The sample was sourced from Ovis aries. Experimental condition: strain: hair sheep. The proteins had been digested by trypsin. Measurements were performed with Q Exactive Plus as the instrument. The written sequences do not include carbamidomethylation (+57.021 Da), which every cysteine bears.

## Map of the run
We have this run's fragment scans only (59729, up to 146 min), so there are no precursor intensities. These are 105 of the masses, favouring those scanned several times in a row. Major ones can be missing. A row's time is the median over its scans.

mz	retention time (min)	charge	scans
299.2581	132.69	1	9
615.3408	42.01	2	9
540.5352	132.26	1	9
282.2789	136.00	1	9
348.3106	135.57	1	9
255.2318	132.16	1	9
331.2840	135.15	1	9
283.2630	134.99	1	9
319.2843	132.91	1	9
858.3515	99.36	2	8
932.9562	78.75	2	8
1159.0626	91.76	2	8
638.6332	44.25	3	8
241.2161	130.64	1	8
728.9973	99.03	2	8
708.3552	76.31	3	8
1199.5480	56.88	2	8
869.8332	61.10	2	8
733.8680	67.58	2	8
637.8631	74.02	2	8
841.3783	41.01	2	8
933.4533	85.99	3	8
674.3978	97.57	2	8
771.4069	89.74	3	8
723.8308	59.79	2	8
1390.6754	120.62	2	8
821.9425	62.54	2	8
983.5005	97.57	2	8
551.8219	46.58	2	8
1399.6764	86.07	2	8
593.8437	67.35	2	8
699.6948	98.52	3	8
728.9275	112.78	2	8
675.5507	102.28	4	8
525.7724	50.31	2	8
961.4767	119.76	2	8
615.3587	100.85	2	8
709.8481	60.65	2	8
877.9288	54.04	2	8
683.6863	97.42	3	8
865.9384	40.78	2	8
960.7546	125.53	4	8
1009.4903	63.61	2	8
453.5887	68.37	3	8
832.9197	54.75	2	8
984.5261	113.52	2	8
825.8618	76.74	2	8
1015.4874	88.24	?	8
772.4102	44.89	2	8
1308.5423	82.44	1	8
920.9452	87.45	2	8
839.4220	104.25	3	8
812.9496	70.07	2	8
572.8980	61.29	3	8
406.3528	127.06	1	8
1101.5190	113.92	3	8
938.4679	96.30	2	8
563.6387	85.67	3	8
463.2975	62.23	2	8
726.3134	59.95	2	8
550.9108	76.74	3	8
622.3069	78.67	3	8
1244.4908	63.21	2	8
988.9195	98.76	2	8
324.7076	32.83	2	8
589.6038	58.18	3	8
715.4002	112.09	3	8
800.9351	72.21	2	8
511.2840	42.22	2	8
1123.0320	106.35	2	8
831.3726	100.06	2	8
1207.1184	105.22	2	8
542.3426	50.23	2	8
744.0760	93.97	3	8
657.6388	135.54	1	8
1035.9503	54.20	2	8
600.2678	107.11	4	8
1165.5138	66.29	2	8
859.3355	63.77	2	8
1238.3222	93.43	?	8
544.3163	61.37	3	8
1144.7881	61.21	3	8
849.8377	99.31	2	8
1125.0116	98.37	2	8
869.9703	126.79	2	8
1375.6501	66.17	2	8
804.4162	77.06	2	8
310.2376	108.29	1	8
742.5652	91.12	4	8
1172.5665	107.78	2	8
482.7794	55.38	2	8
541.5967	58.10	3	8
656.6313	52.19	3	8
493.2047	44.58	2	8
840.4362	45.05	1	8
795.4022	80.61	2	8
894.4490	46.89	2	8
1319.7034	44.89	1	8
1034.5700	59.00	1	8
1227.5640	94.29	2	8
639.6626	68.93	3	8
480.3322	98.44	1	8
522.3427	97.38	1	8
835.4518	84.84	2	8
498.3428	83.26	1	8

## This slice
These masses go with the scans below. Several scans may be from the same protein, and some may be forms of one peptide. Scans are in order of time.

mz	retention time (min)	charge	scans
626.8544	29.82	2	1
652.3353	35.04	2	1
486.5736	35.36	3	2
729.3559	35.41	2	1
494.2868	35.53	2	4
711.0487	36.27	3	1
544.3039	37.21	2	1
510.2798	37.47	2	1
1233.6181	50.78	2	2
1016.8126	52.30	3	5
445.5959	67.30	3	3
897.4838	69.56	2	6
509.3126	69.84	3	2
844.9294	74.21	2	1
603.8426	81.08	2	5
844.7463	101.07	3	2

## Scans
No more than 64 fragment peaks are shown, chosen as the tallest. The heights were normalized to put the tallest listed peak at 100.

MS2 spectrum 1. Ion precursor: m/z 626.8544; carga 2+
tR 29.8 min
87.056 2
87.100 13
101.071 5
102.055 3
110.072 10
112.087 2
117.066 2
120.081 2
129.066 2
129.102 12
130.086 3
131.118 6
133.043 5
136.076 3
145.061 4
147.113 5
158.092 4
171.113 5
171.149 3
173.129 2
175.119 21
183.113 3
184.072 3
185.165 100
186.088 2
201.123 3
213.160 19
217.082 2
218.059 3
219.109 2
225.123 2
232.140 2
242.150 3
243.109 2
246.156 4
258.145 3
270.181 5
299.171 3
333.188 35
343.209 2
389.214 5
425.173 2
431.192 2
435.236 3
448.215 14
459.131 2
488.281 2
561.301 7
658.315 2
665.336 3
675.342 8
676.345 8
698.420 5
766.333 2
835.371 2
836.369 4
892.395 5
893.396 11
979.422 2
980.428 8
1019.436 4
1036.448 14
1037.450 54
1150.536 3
Peak identities: y1 +K (147.11), y3 +NQ (389.21), y4 +V (488.28), y6 +PL (698.42), b2 +IQ (242.15), b3 +G (299.17), y1-H2O (129.10), y1-NH3 (130.09), y2-NH3 (258.15), b2-NH3 (225.12), imm(N) (87.06), imm(Q) (101.07)
Candidates, best first:
#1 IQGANAPLVNQK	very likely
Protein: Thioredoxin domain-containing protein 3 (JEQ12_015495, A0A836AHI2)

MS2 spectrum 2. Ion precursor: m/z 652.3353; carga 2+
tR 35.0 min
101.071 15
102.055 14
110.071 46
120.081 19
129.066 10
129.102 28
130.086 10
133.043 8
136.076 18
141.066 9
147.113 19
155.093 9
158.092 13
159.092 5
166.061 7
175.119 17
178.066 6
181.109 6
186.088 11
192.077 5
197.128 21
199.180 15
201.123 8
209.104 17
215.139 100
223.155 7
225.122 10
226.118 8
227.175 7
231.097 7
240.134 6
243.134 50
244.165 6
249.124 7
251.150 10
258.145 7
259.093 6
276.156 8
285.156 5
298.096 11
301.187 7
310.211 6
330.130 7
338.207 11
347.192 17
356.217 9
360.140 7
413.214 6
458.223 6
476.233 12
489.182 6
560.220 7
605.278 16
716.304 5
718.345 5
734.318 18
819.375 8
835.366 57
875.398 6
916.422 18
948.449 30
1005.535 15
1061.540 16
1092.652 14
Peak identities: y1 +K (147.11), y2 +E (276.16), y3 +A (347.19), y4 +E (476.23), y5 +E (605.28), y6 +E (734.32), y7 +T (835.37), y8 +L (948.45), y9 +L (1061.54), b2 +EI (243.13), b3 +L (356.22), y1-H2O (129.10), y1-NH3 (130.09), y2-H2O (258.15), y4-H2O (458.22), y6-H2O (716.30), b2-H2O (225.12), b3-H2O (338.21), a1 (102.06), a2 (215.14), internal IL-CO (199.18), internal IL (227.18), internal TE (231.10), internal EE (259.09), internal EEA (330.13), internal TEE (360.14), internal TEEE (489.18)
Candidates, best first:
#1 EILLTEEEAEK	near certain
Protein: Thioredoxin domain-containing protein 3 (JEQ12_015495, A0A836AHI2)

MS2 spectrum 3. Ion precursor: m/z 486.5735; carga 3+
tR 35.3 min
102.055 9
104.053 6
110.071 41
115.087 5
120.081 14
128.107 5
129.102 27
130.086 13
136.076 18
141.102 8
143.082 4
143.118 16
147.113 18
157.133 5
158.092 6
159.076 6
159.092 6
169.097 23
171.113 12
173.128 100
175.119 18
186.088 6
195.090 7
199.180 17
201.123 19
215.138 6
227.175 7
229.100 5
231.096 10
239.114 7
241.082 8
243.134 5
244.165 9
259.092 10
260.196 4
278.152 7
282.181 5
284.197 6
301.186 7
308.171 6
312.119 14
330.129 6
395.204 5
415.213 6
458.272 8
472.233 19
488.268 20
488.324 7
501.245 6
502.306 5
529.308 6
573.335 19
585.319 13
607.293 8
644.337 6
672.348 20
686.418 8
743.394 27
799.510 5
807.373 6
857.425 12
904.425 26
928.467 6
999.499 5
Peak identities: y1 +K (147.11), y2 +M (278.15), y3 +H (415.21), y4 +G (472.23), y5 +L (585.32), y6 +S (672.35), y7 +A (743.39), y8 +N (857.43), y9 +A (928.47), y10 +A (999.50), b2 +SL (201.12), y1-H2O (129.10), y1-NH3 (130.09), a2 (173.13), internal AA-CO (115.09), internal AA (143.08), internal LG-CO (143.12), internal AN-CO (158.09), internal AS (159.08), internal LG (171.11), internal AN (186.09), internal LE-CO (215.14), internal EE-CO (231.10), internal EE-H2O (241.08), internal LE (243.13), internal EE (259.09), internal LGH (308.17), internal EEA-H2O (312.12), internal EEA (330.13), internal SLGH (395.20), imm(E) (102.06), imm(M) (104.05), imm(H) (110.07)
Candidates, best first:
#1 SLEEAANASLGHMK	near certain
Protein: Asparaginase and isoaspartyl peptidase 1 (ASRGL1, A0AC11C2I1)

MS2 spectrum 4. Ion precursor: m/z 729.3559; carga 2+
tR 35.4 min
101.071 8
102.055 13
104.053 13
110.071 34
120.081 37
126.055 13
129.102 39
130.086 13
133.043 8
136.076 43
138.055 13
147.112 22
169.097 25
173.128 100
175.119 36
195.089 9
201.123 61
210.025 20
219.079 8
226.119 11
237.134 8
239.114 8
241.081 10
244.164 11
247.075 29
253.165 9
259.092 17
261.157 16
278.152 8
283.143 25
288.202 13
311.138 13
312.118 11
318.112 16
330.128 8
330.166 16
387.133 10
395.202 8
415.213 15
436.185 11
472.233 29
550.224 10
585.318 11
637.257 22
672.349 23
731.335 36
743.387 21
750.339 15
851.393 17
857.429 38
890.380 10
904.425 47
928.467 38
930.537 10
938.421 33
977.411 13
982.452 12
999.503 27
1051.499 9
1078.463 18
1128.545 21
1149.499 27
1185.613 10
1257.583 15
Same neutral mass as scan 3, in a different charge state and at about the same time. The peaks in common include scan 3's y3, y4, y5, y6, y7, y8, y9 and y10.
Peak identities: y1 +K (147.11), y2 +M (278.15), y3 +H (415.21), y4 +G (472.23), y5 +L (585.32), y6 +S (672.35), y7 +A (743.39), y8 +N (857.43), y9 +A (928.47), y10 +A (999.50), y11 +E (1128.55), y12 +E (1257.58), b2 +SL (201.12), b3 +E (330.17), y1-H2O (129.10), y1-NH3 (130.09), a2 (173.13), internal EEA-H2O (312.12), internal EEA (330.13), internal SLGH (395.20), imm(E) (102.06), imm(M) (104.05), imm(H) (110.07)
Candidates, best first:
#1 SLEEAANASLGHMK	near certain
Protein: Asparaginase and isoaspartyl peptidase 1 (ASRGL1, A0AC11C2I1)
Further peaks fit a co-eluting peptide: MDASLSTLSNCEK (2+, m/z 728.33): b2 (247.08), b3 (318.11), y3 (436.19), y4 (550.22), y5 (637.26), y6 (750.34), y7 (851.39), y8 (938.42)

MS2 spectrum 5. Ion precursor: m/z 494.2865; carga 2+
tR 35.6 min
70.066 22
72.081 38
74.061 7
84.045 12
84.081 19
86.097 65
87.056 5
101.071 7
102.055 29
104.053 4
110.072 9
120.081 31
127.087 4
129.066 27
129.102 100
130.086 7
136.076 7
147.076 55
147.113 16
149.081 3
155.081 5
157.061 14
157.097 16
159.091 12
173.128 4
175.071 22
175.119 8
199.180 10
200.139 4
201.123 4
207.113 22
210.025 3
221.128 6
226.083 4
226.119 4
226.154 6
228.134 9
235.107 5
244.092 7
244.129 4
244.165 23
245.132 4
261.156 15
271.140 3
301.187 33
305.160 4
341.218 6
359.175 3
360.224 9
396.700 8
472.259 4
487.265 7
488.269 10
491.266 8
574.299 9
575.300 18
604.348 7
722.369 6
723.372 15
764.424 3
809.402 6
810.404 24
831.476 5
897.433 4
Peak identities: y1 +K (147.11), y2 +N (261.16), y3 +V (360.22), y4 +M (491.27), y5 +I (604.35), y8 +GGI (831.48), b2 +GV (157.10), b4 +GG (271.14), y1-NH3 (130.09), y2-NH3 (244.13), a2 (129.10), internal GGI (228.13), internal GGII (341.22), imm(V) (72.08), imm(K-NH3) (84.08), imm(L/I) (86.10), imm(N) (87.06), imm(M) (104.05)
Candidates, best first:
#1 GVGGIIMVNK	near certain
Protein: Asparaginase and isoaspartyl peptidase 1 (ASRGL1, A0AC11C2I1)

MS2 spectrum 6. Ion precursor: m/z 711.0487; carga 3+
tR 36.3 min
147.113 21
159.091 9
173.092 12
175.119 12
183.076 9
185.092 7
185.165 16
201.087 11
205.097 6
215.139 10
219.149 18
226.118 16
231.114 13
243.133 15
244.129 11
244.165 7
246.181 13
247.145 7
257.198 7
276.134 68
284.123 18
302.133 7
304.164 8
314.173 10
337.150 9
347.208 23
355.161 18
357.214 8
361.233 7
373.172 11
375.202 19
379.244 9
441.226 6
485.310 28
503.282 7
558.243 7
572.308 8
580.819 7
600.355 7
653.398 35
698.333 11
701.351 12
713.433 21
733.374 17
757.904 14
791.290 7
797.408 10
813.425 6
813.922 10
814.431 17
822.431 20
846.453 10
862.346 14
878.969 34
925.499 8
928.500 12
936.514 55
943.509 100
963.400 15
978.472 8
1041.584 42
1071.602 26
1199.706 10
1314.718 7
Peak identities: y1 +K (147.11), y2 +V (246.18), y4 +EQ (503.28), y6 +TE (733.37), y7 +L (846.45), y8 +P (943.51), y9 +K (1071.60), y10 +K (1199.71), y10^2 (600.36), y11 +D (1314.72), y13^2 +AE (757.90), y14^2 +E (822.43), y15^2 +I (878.97), y16^2 +V (928.50), b3 +AGF (276.13), b4 +V (375.20), y3-NH3 (357.21), y8-H2O (925.50), y14-H2O^2 (813.43), y14-NH3^2 (813.92), a4 (347.21), internal GF (205.10), internal LT (215.14), internal FV-CO (219.15), internal IE (243.13), internal DK (244.13), internal FV (247.15), internal KK (257.20), internal GFV (304.16), internal IEA (314.17), internal PLTEEQ (698.33)
Candidates, best first:
#1 AGFVIEAEDKKPLTEEQVK	near certain
Protein: Thioredoxin domain-containing protein 3 (JEQ12_015495, A0A836AHI2)
Further peaks fit a co-eluting peptide: EATALPADPAPGALK (2+, m/z 711.38): b2 (201.09), b3 (302.13), b4 (373.17), y5 (485.31), y7 (653.40), y10 (936.51)

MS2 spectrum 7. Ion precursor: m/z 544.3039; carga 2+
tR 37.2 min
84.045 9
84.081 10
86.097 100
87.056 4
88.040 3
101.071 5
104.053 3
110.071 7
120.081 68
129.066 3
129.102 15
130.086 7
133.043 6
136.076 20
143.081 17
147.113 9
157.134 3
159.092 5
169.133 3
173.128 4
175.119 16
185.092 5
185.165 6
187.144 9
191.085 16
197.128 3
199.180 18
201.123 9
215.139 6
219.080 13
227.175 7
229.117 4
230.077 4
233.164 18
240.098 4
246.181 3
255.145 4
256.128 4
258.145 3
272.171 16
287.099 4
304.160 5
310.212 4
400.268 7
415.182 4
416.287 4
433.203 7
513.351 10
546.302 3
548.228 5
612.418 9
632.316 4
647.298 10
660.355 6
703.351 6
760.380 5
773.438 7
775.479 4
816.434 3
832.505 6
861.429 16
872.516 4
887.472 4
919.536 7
Peak identities: y1 +R (175.12), y2 +E (304.16), y3 +E (433.20), y4 +D (548.23), y5 +V (647.30), y6 +L (760.38), y7 +T (861.43), b2 +IL (227.18), b3-H2O (310.21), a2 (199.18), imm(E-H2O) (84.05), imm(L/I) (86.10), imm(D) (88.04)
Candidates, best first:
#1 ILTLVDEER	near certain
Protein: Thioredoxin domain-containing protein 3 (JEQ12_015495, A0A836AHI2)

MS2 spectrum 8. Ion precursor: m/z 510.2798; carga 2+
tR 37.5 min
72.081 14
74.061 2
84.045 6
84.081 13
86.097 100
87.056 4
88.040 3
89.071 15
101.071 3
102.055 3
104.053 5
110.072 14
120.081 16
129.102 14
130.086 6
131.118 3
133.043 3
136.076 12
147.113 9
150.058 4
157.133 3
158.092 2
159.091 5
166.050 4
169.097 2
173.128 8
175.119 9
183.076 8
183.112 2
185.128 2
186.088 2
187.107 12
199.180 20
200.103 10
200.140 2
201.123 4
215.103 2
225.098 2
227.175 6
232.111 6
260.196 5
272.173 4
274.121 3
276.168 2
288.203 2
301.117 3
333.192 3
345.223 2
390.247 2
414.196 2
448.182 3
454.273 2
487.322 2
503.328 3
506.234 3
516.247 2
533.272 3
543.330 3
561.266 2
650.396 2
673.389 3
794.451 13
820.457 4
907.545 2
Peak identities: y1 +K (147.11), y2 +L (260.20), y4 +NI (487.32), y6 +GE (673.39), y7 +F (820.46), b2 +AQ (200.10), y1-H2O (129.10), y1-NH3 (130.09), b2-NH3 (183.08), internal GEN (301.12), internal GENI (414.20), internal FGEN (448.18), imm(E-H2O) (84.05), imm(K-NH3) (84.08), imm(L/I) (86.10), imm(N) (87.06), imm(Q) (101.07), imm(E) (102.06), imm(F) (120.08)
Candidates, best first:
#1 AQFGENILK	near certain
Protein: Thioredoxin domain-containing protein 3 (JEQ12_015495, A0A836AHI2)
Further peaks fit a co-eluting peptide: LLGSFLSKR (2+, m/z 510.81): y1 (175.12), b2 (227.18), y3 (390.25), y4 (503.33), y5 (650.40), y7 (794.45)

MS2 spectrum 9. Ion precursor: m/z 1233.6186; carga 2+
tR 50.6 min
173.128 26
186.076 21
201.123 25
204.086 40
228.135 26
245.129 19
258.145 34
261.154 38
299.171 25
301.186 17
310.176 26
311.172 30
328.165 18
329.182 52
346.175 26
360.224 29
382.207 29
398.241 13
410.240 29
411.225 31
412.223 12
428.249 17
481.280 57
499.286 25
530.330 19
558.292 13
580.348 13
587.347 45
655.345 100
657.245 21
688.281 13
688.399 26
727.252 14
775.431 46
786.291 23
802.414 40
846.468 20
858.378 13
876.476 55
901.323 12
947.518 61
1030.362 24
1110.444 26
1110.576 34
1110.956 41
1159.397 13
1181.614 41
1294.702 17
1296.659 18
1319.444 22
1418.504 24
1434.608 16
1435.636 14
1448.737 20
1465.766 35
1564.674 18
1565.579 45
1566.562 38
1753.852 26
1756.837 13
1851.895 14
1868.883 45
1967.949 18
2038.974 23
Peak identities: y2 +NK (261.15), y3 +V (360.22), y5 +GI (530.33), y6 +G (587.35), y7 +T (688.40), y8 +S (775.43), y9 +T (876.48), y10 +A (947.52), y11 +Y (1110.58), y12 +A (1181.61), y13 +L (1294.70), y15 +GN (1465.77), y17 +CQ (1753.85), y18 +D (1868.88), y19 +V (1967.95), y20 +A (2038.97), b2 +TV (201.12), b3 +G (258.15), b4 +A (329.18), b5 +V (428.25), b6 +A (499.29), y15-NH3 (1448.74), b4-H2O (311.17), b5-H2O (410.24), b6-H2O (481.28), b7-H2O (580.35), a2 (173.13), a4 (301.19), internal NL (228.14), internal NLA (299.17)
Candidates, best first:
#1 TVGAVAVDCQGNLAYATSTGGIVNK	near certain
Protein: Asparaginase and isoaspartyl peptidase 1 (ASRGL1, A0AC11C2I1)

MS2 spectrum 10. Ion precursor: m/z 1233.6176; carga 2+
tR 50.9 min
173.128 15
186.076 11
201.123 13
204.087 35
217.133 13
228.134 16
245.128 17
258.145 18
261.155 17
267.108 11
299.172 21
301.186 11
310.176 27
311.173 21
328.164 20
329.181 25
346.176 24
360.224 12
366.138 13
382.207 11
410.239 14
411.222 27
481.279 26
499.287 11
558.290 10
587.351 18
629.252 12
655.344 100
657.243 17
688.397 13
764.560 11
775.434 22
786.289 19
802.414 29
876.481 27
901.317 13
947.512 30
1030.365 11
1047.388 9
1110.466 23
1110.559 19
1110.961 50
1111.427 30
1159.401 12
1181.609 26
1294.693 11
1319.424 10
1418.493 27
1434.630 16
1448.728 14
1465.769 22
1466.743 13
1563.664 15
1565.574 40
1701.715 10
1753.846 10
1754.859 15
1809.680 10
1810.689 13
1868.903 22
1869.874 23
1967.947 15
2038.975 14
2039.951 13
Same precursor as scan 9 and at about the same time. The peaks in common include scan 9's y11, y12, y13, y15, y17, y18, y19 and y20.
Peak identities: y2 +NK (261.16), y3 +V (360.22), y6 +GGI (587.35), y7 +T (688.40), y8 +S (775.43), y9 +T (876.48), y10 +A (947.51), y11 +Y (1110.56), y12 +A (1181.61), y13 +L (1294.69), y15 +GN (1465.77), y17 +CQ (1753.85), y18 +D (1868.90), y19 +V (1967.95), y20 +A (2038.98), b2 +TV (201.12), b3 +G (258.15), b4 +A (329.18), b6 +VA (499.29), y15-NH3 (1448.73), b4-H2O (311.17), b5-H2O (410.24), b6-H2O (481.28), a2 (173.13), a4 (301.19), internal VGA (228.13), internal NLA (299.17), y17 13C (1754.86)
Candidates, best first:
#1 TVGAVAVDCQGNLAYATSTGGIVNK	near certain
Protein: Asparaginase and isoaspartyl peptidase 1 (ASRGL1, A0AC11C2I1)

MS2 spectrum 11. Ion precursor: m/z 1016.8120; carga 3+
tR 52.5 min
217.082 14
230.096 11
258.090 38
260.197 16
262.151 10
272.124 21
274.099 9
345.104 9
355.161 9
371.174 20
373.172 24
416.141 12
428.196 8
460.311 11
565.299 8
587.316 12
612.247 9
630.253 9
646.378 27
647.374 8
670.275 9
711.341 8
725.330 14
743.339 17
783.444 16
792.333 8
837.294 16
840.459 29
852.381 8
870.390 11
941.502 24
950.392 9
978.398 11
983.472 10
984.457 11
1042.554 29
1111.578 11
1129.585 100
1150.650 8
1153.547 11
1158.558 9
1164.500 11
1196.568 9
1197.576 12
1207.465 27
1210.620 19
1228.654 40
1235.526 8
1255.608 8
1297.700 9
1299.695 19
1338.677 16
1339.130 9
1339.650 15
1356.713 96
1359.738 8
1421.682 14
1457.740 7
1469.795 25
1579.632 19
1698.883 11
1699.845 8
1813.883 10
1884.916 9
Peak identities: y2 +LK (260.20), y4 +SI (460.31), y6 +GE (646.38), y7 +H (783.44), y8 +G (840.46), y9 +T (941.50), y10 +T (1042.55), y11 +S (1129.59), y11^2 (565.30), y12 +V (1228.65), y13 +A (1299.70), y14 +G (1356.71), y15 +I (1469.80), y17 +ND (1698.88), y18 +D (1813.88), y19 +A (1884.92), y24^2 (1153.55), b3 +VGD (272.12), b4 +T (373.17), b6 +PC (630.25), b7 +I (743.34), b12 (1164.50), b13 +A (1235.53), b16 +DND (1579.63), y11-H2O (1111.58), b4-H2O (355.16), b6-H2O (612.25), b7-H2O (725.33), internal DT (217.08), internal PC-CO (230.10), internal PC (258.09), internal DND (345.10), internal PCI (371.17), internal ADND (416.14), internal PCIG (428.20)
Candidates, best first:
#1 VGDTPCIGSGGYADNDIGAVSTTGHGESILK	near certain
Protein: Asparaginase and isoaspartyl peptidase 1 (ASRGL1, A0AC11C2I1)

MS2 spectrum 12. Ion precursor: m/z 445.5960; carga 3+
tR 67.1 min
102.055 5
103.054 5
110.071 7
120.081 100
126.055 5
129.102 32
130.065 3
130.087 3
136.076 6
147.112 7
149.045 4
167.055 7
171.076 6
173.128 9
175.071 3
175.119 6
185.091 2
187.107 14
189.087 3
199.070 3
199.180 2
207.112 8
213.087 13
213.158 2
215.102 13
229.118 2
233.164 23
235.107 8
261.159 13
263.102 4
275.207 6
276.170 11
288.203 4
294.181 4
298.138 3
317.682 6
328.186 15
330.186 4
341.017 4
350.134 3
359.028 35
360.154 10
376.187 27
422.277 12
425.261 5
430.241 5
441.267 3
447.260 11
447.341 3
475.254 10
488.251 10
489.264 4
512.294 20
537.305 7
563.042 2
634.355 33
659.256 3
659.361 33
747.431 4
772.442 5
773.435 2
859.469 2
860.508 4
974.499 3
Peak identities: y1 +K (147.11), y2 +K (275.21), y3 +F (422.28), y4 +D (537.31), y5 +P (634.36), y5^2 (317.68), b2 +FI (261.16), b3 +D (376.19), b4 +V (475.25), y1-H2O (129.10), y1-NH3 (130.09), a2 (233.16), a4 (447.26), internal PD-CO (185.09), internal DV-CO (187.11), internal PD (213.09), internal VL (213.16), internal DV (215.10), internal ID (229.12), internal DF-CO (235.11), internal DF (263.10), internal FK (276.17), internal IDV (328.19), internal PDF (360.15), internal IDVL (441.27), internal PDFK (488.25), imm(F) (120.08)
Candidates, best first:
#1 FIDVLIPDFKK	near certain
Protein: Thioredoxin domain-containing protein 3 (JEQ12_015495, A0A836AHI2)

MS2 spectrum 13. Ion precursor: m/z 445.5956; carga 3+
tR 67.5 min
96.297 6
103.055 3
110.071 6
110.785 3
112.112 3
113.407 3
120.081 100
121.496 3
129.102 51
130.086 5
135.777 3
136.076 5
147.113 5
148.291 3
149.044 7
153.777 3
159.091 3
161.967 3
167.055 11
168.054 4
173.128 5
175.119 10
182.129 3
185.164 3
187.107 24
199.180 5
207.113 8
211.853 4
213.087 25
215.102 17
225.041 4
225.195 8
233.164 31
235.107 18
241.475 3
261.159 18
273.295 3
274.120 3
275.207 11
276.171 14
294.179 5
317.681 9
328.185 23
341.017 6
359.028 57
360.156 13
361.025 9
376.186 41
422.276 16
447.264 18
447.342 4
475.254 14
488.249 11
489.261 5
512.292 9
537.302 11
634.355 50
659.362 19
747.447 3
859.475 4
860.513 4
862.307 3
Same precursor as scan 12 and at about the same time. The peaks in common include that scan's b3, b4, y1, y2, y3, y4, y5 and y5^2.
Peak identities: y1 +K (147.11), y2 +K (275.21), y3 +F (422.28), y4 +D (537.30), y5 +P (634.36), y5^2 (317.68), b2 +FI (261.16), b3 +D (376.19), b4 +V (475.25), y1-H2O (129.10), y1-NH3 (130.09), a2 (233.16), internal DV-CO (187.11), internal PD (213.09), internal DV (215.10), internal FK (276.17), internal IDV (328.19), internal PDF (360.16), internal PDFK (488.25), imm(F) (120.08)
Candidates, best first:
#1 FIDVLIPDFKK	near certain
Protein: Thioredoxin domain-containing protein 3 (JEQ12_015495, A0A836AHI2)

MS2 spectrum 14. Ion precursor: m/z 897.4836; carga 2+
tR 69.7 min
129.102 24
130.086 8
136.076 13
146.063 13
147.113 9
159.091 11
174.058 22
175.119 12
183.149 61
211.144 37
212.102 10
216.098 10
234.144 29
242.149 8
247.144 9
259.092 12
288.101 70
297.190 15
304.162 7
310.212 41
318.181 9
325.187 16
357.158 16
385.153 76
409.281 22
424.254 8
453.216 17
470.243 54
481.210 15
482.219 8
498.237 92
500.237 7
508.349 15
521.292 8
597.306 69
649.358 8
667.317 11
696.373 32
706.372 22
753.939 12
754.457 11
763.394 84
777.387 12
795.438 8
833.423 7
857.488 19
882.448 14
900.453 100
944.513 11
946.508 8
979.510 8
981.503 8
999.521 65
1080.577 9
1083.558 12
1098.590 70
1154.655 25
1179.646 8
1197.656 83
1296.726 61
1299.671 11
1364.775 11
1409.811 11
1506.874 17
Peak identities: y1 +K (147.11), y2 +S (234.14), y5 +SSI (521.29), y8 +GGA (706.37), y9 +G (763.39), y10 +H (900.45), y11 +V (999.52), y12 +V (1098.59), y13 +V (1197.66), y14 +V (1296.73), y15 +I (1409.81), y16 +P (1506.87), y16^2 (753.94), b1 +(+42.01)-M (174.06), b2 +N (288.10), b3 +P (385.15), b4 +I (498.24), b5 +V (597.31), b6 +V (696.37), b7 +V (795.44), y1-H2O (129.10), y1-NH3 (130.09), y10-H2O (882.45), y11-H2O (981.50), y12-H2O (1080.58), y13-H2O (1179.65), b4-NH3 (481.21), a1 (146.06), a3 (357.16), a4 (470.24), internal PI-CO (183.15), internal PI (211.14), internal NP (212.10), internal GAS (216.10), internal PIV (310.21), internal NPI (325.19), internal PIVV (409.28), internal NPIV (424.25), internal PIVVV (508.35)
Candidates, best first:
#1 (+42.01)-MNPIVVVVHGGGASSISK	near certain
Protein: Asparaginase and isoaspartyl peptidase 1 (ASRGL1, A0AC11C2I1)

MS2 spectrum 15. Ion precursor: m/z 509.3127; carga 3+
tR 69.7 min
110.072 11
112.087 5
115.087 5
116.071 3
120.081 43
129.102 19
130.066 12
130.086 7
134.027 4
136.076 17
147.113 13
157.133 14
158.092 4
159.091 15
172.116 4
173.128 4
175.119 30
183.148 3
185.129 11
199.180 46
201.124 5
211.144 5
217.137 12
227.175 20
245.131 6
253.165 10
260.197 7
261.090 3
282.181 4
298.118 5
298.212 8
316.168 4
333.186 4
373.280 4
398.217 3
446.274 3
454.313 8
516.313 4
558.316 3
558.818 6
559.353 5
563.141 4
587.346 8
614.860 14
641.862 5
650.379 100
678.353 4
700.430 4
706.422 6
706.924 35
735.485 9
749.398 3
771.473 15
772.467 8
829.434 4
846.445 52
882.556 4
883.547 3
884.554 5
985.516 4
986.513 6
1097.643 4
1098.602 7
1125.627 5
Peak identities: y1 +R (175.12), y5 (678.35), y6 +A (749.40), y7 +P (846.45), y9^2 +LR (558.32), y10^2 +L (614.86), y11^2 +A (650.38), y12^2 +L (706.92), b2 +IL (227.18), b3 +A (298.21), y1-NH3 (158.09), y8-NH3 (985.52), y9-NH3 (1098.60), y11-NH3^2 (641.86), a2 (199.18), internal LA-CO (157.13), internal LA (185.13), internal PAL (282.18), internal ALLR (454.31), imm(R-NH3) (112.09), imm(F) (120.08)
Candidates, best first:
#1 ILALLRPALFNER	near certain
Protein: Thioredoxin domain-containing protein 3 (JEQ12_015495, A0A836AHI2)

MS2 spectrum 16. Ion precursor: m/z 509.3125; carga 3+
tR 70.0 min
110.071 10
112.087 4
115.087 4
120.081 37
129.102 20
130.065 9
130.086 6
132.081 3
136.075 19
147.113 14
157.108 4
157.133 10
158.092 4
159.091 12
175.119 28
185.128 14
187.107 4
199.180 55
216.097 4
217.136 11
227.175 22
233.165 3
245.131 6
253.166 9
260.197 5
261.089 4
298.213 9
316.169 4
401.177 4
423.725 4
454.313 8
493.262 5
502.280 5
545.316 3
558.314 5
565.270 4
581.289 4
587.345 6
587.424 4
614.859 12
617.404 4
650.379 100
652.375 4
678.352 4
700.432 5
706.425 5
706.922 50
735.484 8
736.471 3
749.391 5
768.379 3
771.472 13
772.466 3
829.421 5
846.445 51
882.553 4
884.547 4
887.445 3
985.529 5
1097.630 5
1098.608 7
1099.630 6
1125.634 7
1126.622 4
The same precursor as scan 15 and at about the same time. Recurring here: that scan's y1, y5, y6, y7, y9^2, y10^2, y11^2 and y12^2.
Peak identities: y1 +R (175.12), y4 +FNE (565.27), y5 +L (678.35), y6 +A (749.39), y7 +P (846.45), y7^2 (423.73), y9^2 +LR (558.31), y10^2 +L (614.86), y11^2 +A (650.38), y12^2 +L (706.92), b2 +IL (227.18), b3 +A (298.21), y1-H2O (157.11), y1-NH3 (158.09), y3-NH3 (401.18), y7-NH3 (829.42), y8-NH3 (985.53), y8-NH3^2 (493.26), y9-H2O (1097.63), y9-NH3 (1098.61), a2 (199.18), internal LA-CO (157.13), internal LA (185.13), internal ALLR (454.31), imm(R-NH3) (112.09), imm(F) (120.08)
Candidates, best first:
#1 ILALLRPALFNER	near certain
Protein: Thioredoxin domain-containing protein 3 (JEQ12_015495, A0A836AHI2)

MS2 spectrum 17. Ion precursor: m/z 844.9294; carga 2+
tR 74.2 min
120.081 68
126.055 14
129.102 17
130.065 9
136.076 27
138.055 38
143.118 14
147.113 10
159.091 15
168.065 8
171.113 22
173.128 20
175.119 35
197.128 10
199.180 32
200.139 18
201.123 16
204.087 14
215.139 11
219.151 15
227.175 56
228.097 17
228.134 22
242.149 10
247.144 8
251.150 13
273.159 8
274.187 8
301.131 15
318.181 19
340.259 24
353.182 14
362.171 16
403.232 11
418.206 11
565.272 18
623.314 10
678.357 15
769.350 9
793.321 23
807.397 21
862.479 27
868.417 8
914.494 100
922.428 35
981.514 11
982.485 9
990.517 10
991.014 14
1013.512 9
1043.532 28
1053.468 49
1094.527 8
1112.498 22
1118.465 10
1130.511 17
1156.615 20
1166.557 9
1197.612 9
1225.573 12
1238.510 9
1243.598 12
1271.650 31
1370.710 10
Peak identities: b2 +LH (251.15), b6 (623.31), b11 (1130.51), b12 +I (1243.60), y2-H2O (201.12), b11-H2O (1112.50), b12-H2O (1225.57), imm(F) (120.08)
Candidates, best first:
#1 LHSGIDFGDTSIINLS	very likely
Protein: Asparaginase and isoaspartyl peptidase 1 (ASRGL1, A0AC11C2I1)

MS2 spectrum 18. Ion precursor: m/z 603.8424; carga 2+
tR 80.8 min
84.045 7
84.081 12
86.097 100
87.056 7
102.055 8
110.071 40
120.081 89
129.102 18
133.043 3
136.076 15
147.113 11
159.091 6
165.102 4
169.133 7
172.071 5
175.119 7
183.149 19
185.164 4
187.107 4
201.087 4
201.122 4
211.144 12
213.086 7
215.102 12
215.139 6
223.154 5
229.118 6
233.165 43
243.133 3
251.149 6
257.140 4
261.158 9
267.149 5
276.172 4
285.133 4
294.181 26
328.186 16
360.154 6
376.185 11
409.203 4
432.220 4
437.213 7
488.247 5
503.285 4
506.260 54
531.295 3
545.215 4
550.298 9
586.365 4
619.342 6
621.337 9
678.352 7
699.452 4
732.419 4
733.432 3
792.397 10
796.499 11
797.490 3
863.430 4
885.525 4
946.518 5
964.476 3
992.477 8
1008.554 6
Relative to scan 13, this peptide measures about 128.09 Da lighter. The peaks in common include that scan's b2, b3 and y1. Shifted by that mass: scan 13's y3 to 294.18 (y2 here), y4 to 409.20 (y3 here), y5 to 506.26 (y4 here).
Peak identities: y1 +K (147.11), y2 +F (294.18), y3 +D (409.20), y4 +P (506.26), y5 +I (619.34), y6 +L (732.42), y8 +DV (946.52), b2 +FI (261.16), b3 +D (376.19), y1-H2O (129.10), y2-H2O (276.17), y4-H2O (488.25), a2 (233.17), internal IP-CO (183.15), internal DV-CO (187.11), internal ID-CO (201.12), internal IP (211.14), internal PD (213.09), internal DV (215.10), internal ID (229.12), internal IDV (328.19), internal PDF (360.15), imm(K-NH3) (84.08), imm(L/I) (86.10), imm(F) (120.08)
Candidates, best first:
#1 FIDVLIPDFK	near certain
Protein: Thioredoxin domain-containing protein 3 (JEQ12_015495, A0A836AHI2)

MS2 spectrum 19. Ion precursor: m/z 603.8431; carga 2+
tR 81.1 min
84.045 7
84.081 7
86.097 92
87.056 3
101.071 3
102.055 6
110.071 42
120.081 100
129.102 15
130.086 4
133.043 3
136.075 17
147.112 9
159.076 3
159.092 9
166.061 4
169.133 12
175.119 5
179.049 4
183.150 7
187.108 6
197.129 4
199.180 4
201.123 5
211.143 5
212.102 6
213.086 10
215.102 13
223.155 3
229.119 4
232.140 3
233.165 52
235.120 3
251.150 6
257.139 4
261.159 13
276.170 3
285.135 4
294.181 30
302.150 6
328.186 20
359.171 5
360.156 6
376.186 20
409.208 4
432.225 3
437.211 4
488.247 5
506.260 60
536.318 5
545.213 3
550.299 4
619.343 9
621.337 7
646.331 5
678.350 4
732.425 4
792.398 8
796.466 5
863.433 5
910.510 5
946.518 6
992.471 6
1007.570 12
The same precursor as scan 18 and at about the same time. The peaks in common include that scan's b3, y1, y2, y3, y4, y5, y6 and y8.
Peak identities: y1 +K (147.11), y2 +F (294.18), y3 +D (409.21), y4 +P (506.26), y5 +I (619.34), y6 +L (732.43), y8 +DV (946.52), b2 +FI (261.16), b3 +D (376.19), y1-H2O (129.10), y1-NH3 (130.09), y2-H2O (276.17), y4-H2O (488.25), a2 (233.17), internal IP-CO (183.15), internal DV-CO (187.11), internal ID-CO (201.12), internal IP (211.14), internal PD (213.09), internal DV (215.10), internal ID (229.12), internal IDV (328.19), internal PDF (360.16), imm(K-NH3) (84.08), imm(L/I) (86.10), imm(F) (120.08)
Candidates, best first:
#1 FIDVLIPDFK	near certain
Protein: Thioredoxin domain-containing protein 3 (JEQ12_015495, A0A836AHI2)

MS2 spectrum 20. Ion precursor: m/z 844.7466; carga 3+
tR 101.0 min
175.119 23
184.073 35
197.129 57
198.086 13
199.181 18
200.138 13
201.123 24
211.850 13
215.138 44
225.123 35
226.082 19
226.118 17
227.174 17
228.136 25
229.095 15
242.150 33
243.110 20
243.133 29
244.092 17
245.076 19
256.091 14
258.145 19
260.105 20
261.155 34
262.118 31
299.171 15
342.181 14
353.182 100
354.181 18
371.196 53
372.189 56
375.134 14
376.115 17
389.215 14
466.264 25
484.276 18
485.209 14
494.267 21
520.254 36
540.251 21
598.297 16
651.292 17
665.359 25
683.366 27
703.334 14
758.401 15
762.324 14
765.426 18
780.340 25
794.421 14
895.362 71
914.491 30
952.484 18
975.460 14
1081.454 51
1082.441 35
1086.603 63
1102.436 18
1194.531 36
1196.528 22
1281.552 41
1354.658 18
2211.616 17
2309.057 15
Peak identities: y2 +NK (261.16), y3 +Q (389.22), y4 +M (520.25), y5 +M (651.29), y6 +E (780.34), y7 +D (895.36), y8 +W (1081.45), y9 +L (1194.53), y10 +S (1281.55), y12^2 +NQ (762.32), b2 +EI (243.13), b3 +Q (371.20), b4 +L (484.28), b6 +QA (683.37), y3-NH3 (372.19), b2-H2O (225.12), b3-H2O (353.18), b4-H2O (466.26), b6-H2O (665.36), b7-NH3 (765.43), a2 (215.14), internal IN-CO (200.14), internal SL (201.12), internal IN (228.14), internal NN (229.10), internal IQ (242.15), internal NQ (243.11), internal DE (245.08), internal MQ (260.11), internal QAV (299.17), internal DEM (376.12)
Candidates, best first:
#1 EIQLQAVINNQSLWDEMMQNK	near certain
Protein: Thioredoxin domain-containing protein 3 (JEQ12_015495, A0A836AHI2)

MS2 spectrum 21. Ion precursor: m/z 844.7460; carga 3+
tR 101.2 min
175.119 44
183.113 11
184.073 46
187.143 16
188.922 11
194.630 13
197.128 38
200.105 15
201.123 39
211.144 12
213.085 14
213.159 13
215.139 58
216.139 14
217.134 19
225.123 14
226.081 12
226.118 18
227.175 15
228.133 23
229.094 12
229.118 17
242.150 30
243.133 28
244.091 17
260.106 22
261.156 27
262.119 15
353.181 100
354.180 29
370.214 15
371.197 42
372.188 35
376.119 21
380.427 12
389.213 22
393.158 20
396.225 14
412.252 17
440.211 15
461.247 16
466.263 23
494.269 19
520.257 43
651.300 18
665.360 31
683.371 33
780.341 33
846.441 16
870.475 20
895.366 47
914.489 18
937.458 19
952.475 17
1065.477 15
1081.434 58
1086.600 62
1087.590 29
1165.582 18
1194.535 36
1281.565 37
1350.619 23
The same precursor as scan 20 and at about the same time. Recurring here: scan 20's y3, y4, y5, y6, y7, y8, y9 and y10.
Peak identities: y2 +NK (261.16), y3 +Q (389.21), y4 +M (520.26), y5 +M (651.30), y6 +E (780.34), y7 +D (895.37), y8 +W (1081.43), y9 +L (1194.54), y10 +S (1281.57), b2 +EI (243.13), b3 +Q (371.20), b6 +LQA (683.37), y3-NH3 (372.19), b2-H2O (225.12), b3-H2O (353.18), b4-H2O (466.26), b6-H2O (665.36), a2 (215.14), internal SL-H2O (183.11), internal QA (200.11), internal SL (201.12), internal VI (213.16), internal IN (228.13), internal NN (229.09), internal IQ (242.15), internal MQ (260.11), internal DEM (376.12)
Candidates, best first:
#1 EIQLQAVINNQSLWDEMMQNK	near certain
Protein: Thioredoxin domain-containing protein 3 (JEQ12_015495, A0A836AHI2)

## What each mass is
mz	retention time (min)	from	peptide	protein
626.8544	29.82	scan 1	IQGANAPLVNQK	Thioredoxin domain-containing protein 3 (A0A836AHI2)
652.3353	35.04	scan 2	EILLTEEEAEK	Thioredoxin domain-containing protein 3 (A0A836AHI2)
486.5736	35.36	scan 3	SLEEAANASLGHMK	ASRGL1
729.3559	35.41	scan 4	SLEEAANASLGHMK	ASRGL1
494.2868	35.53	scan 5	GVGGIIMVNK	ASRGL1
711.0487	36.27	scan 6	AGFVIEAEDKKPLTEEQVK	Thioredoxin domain-containing protein 3 (A0A836AHI2)
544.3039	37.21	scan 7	ILTLVDEER	Thioredoxin domain-containing protein 3 (A0A836AHI2)
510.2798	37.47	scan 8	AQFGENILK	Thioredoxin domain-containing protein 3 (A0A836AHI2)
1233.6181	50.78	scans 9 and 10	TVGAVAVDCQGNLAYATSTGGIVNK	ASRGL1
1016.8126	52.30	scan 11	VGDTPCIGSGGYADNDIGAVSTTGHGESILK	ASRGL1
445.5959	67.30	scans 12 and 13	FIDVLIPDFKK	Thioredoxin domain-containing protein 3 (A0A836AHI2)
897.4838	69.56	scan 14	(+42.01)-MNPIVVVVHGGGASSISK	ASRGL1
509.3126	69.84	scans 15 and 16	ILALLRPALFNER	Thioredoxin domain-containing protein 3 (A0A836AHI2)
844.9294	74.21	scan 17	LHSGIDFGDTSIINLS	ASRGL1
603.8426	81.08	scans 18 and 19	FIDVLIPDFK	Thioredoxin domain-containing protein 3 (A0A836AHI2)
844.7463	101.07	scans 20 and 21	EIQLQAVINNQSLWDEMMQNK	Thioredoxin domain-containing protein 3 (A0A836AHI2)

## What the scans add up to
- Scans 1, 2, 6, 7, 8, 12, 13, 15, 16, 18, 19, 20 and 21: 9 peptides of Thioredoxin domain-containing protein 3 (JEQ12_015495, A0A836AHI2). These scans cover residues 7-27, 98-118, 180-198, 294-304, 313-325, 480-490 and 549-557 of its 588 residues.
- Scans 3, 4, 5, 9, 10, 11, 14 and 17: 6 peptides of Asparaginase and isoaspartyl peptidase 1 (ASRGL1, A0AC11C2I1). These scans cover residues 1-18, 169-193, 198-228, 244-257, 262-271 and 294-309 of its 309 residues.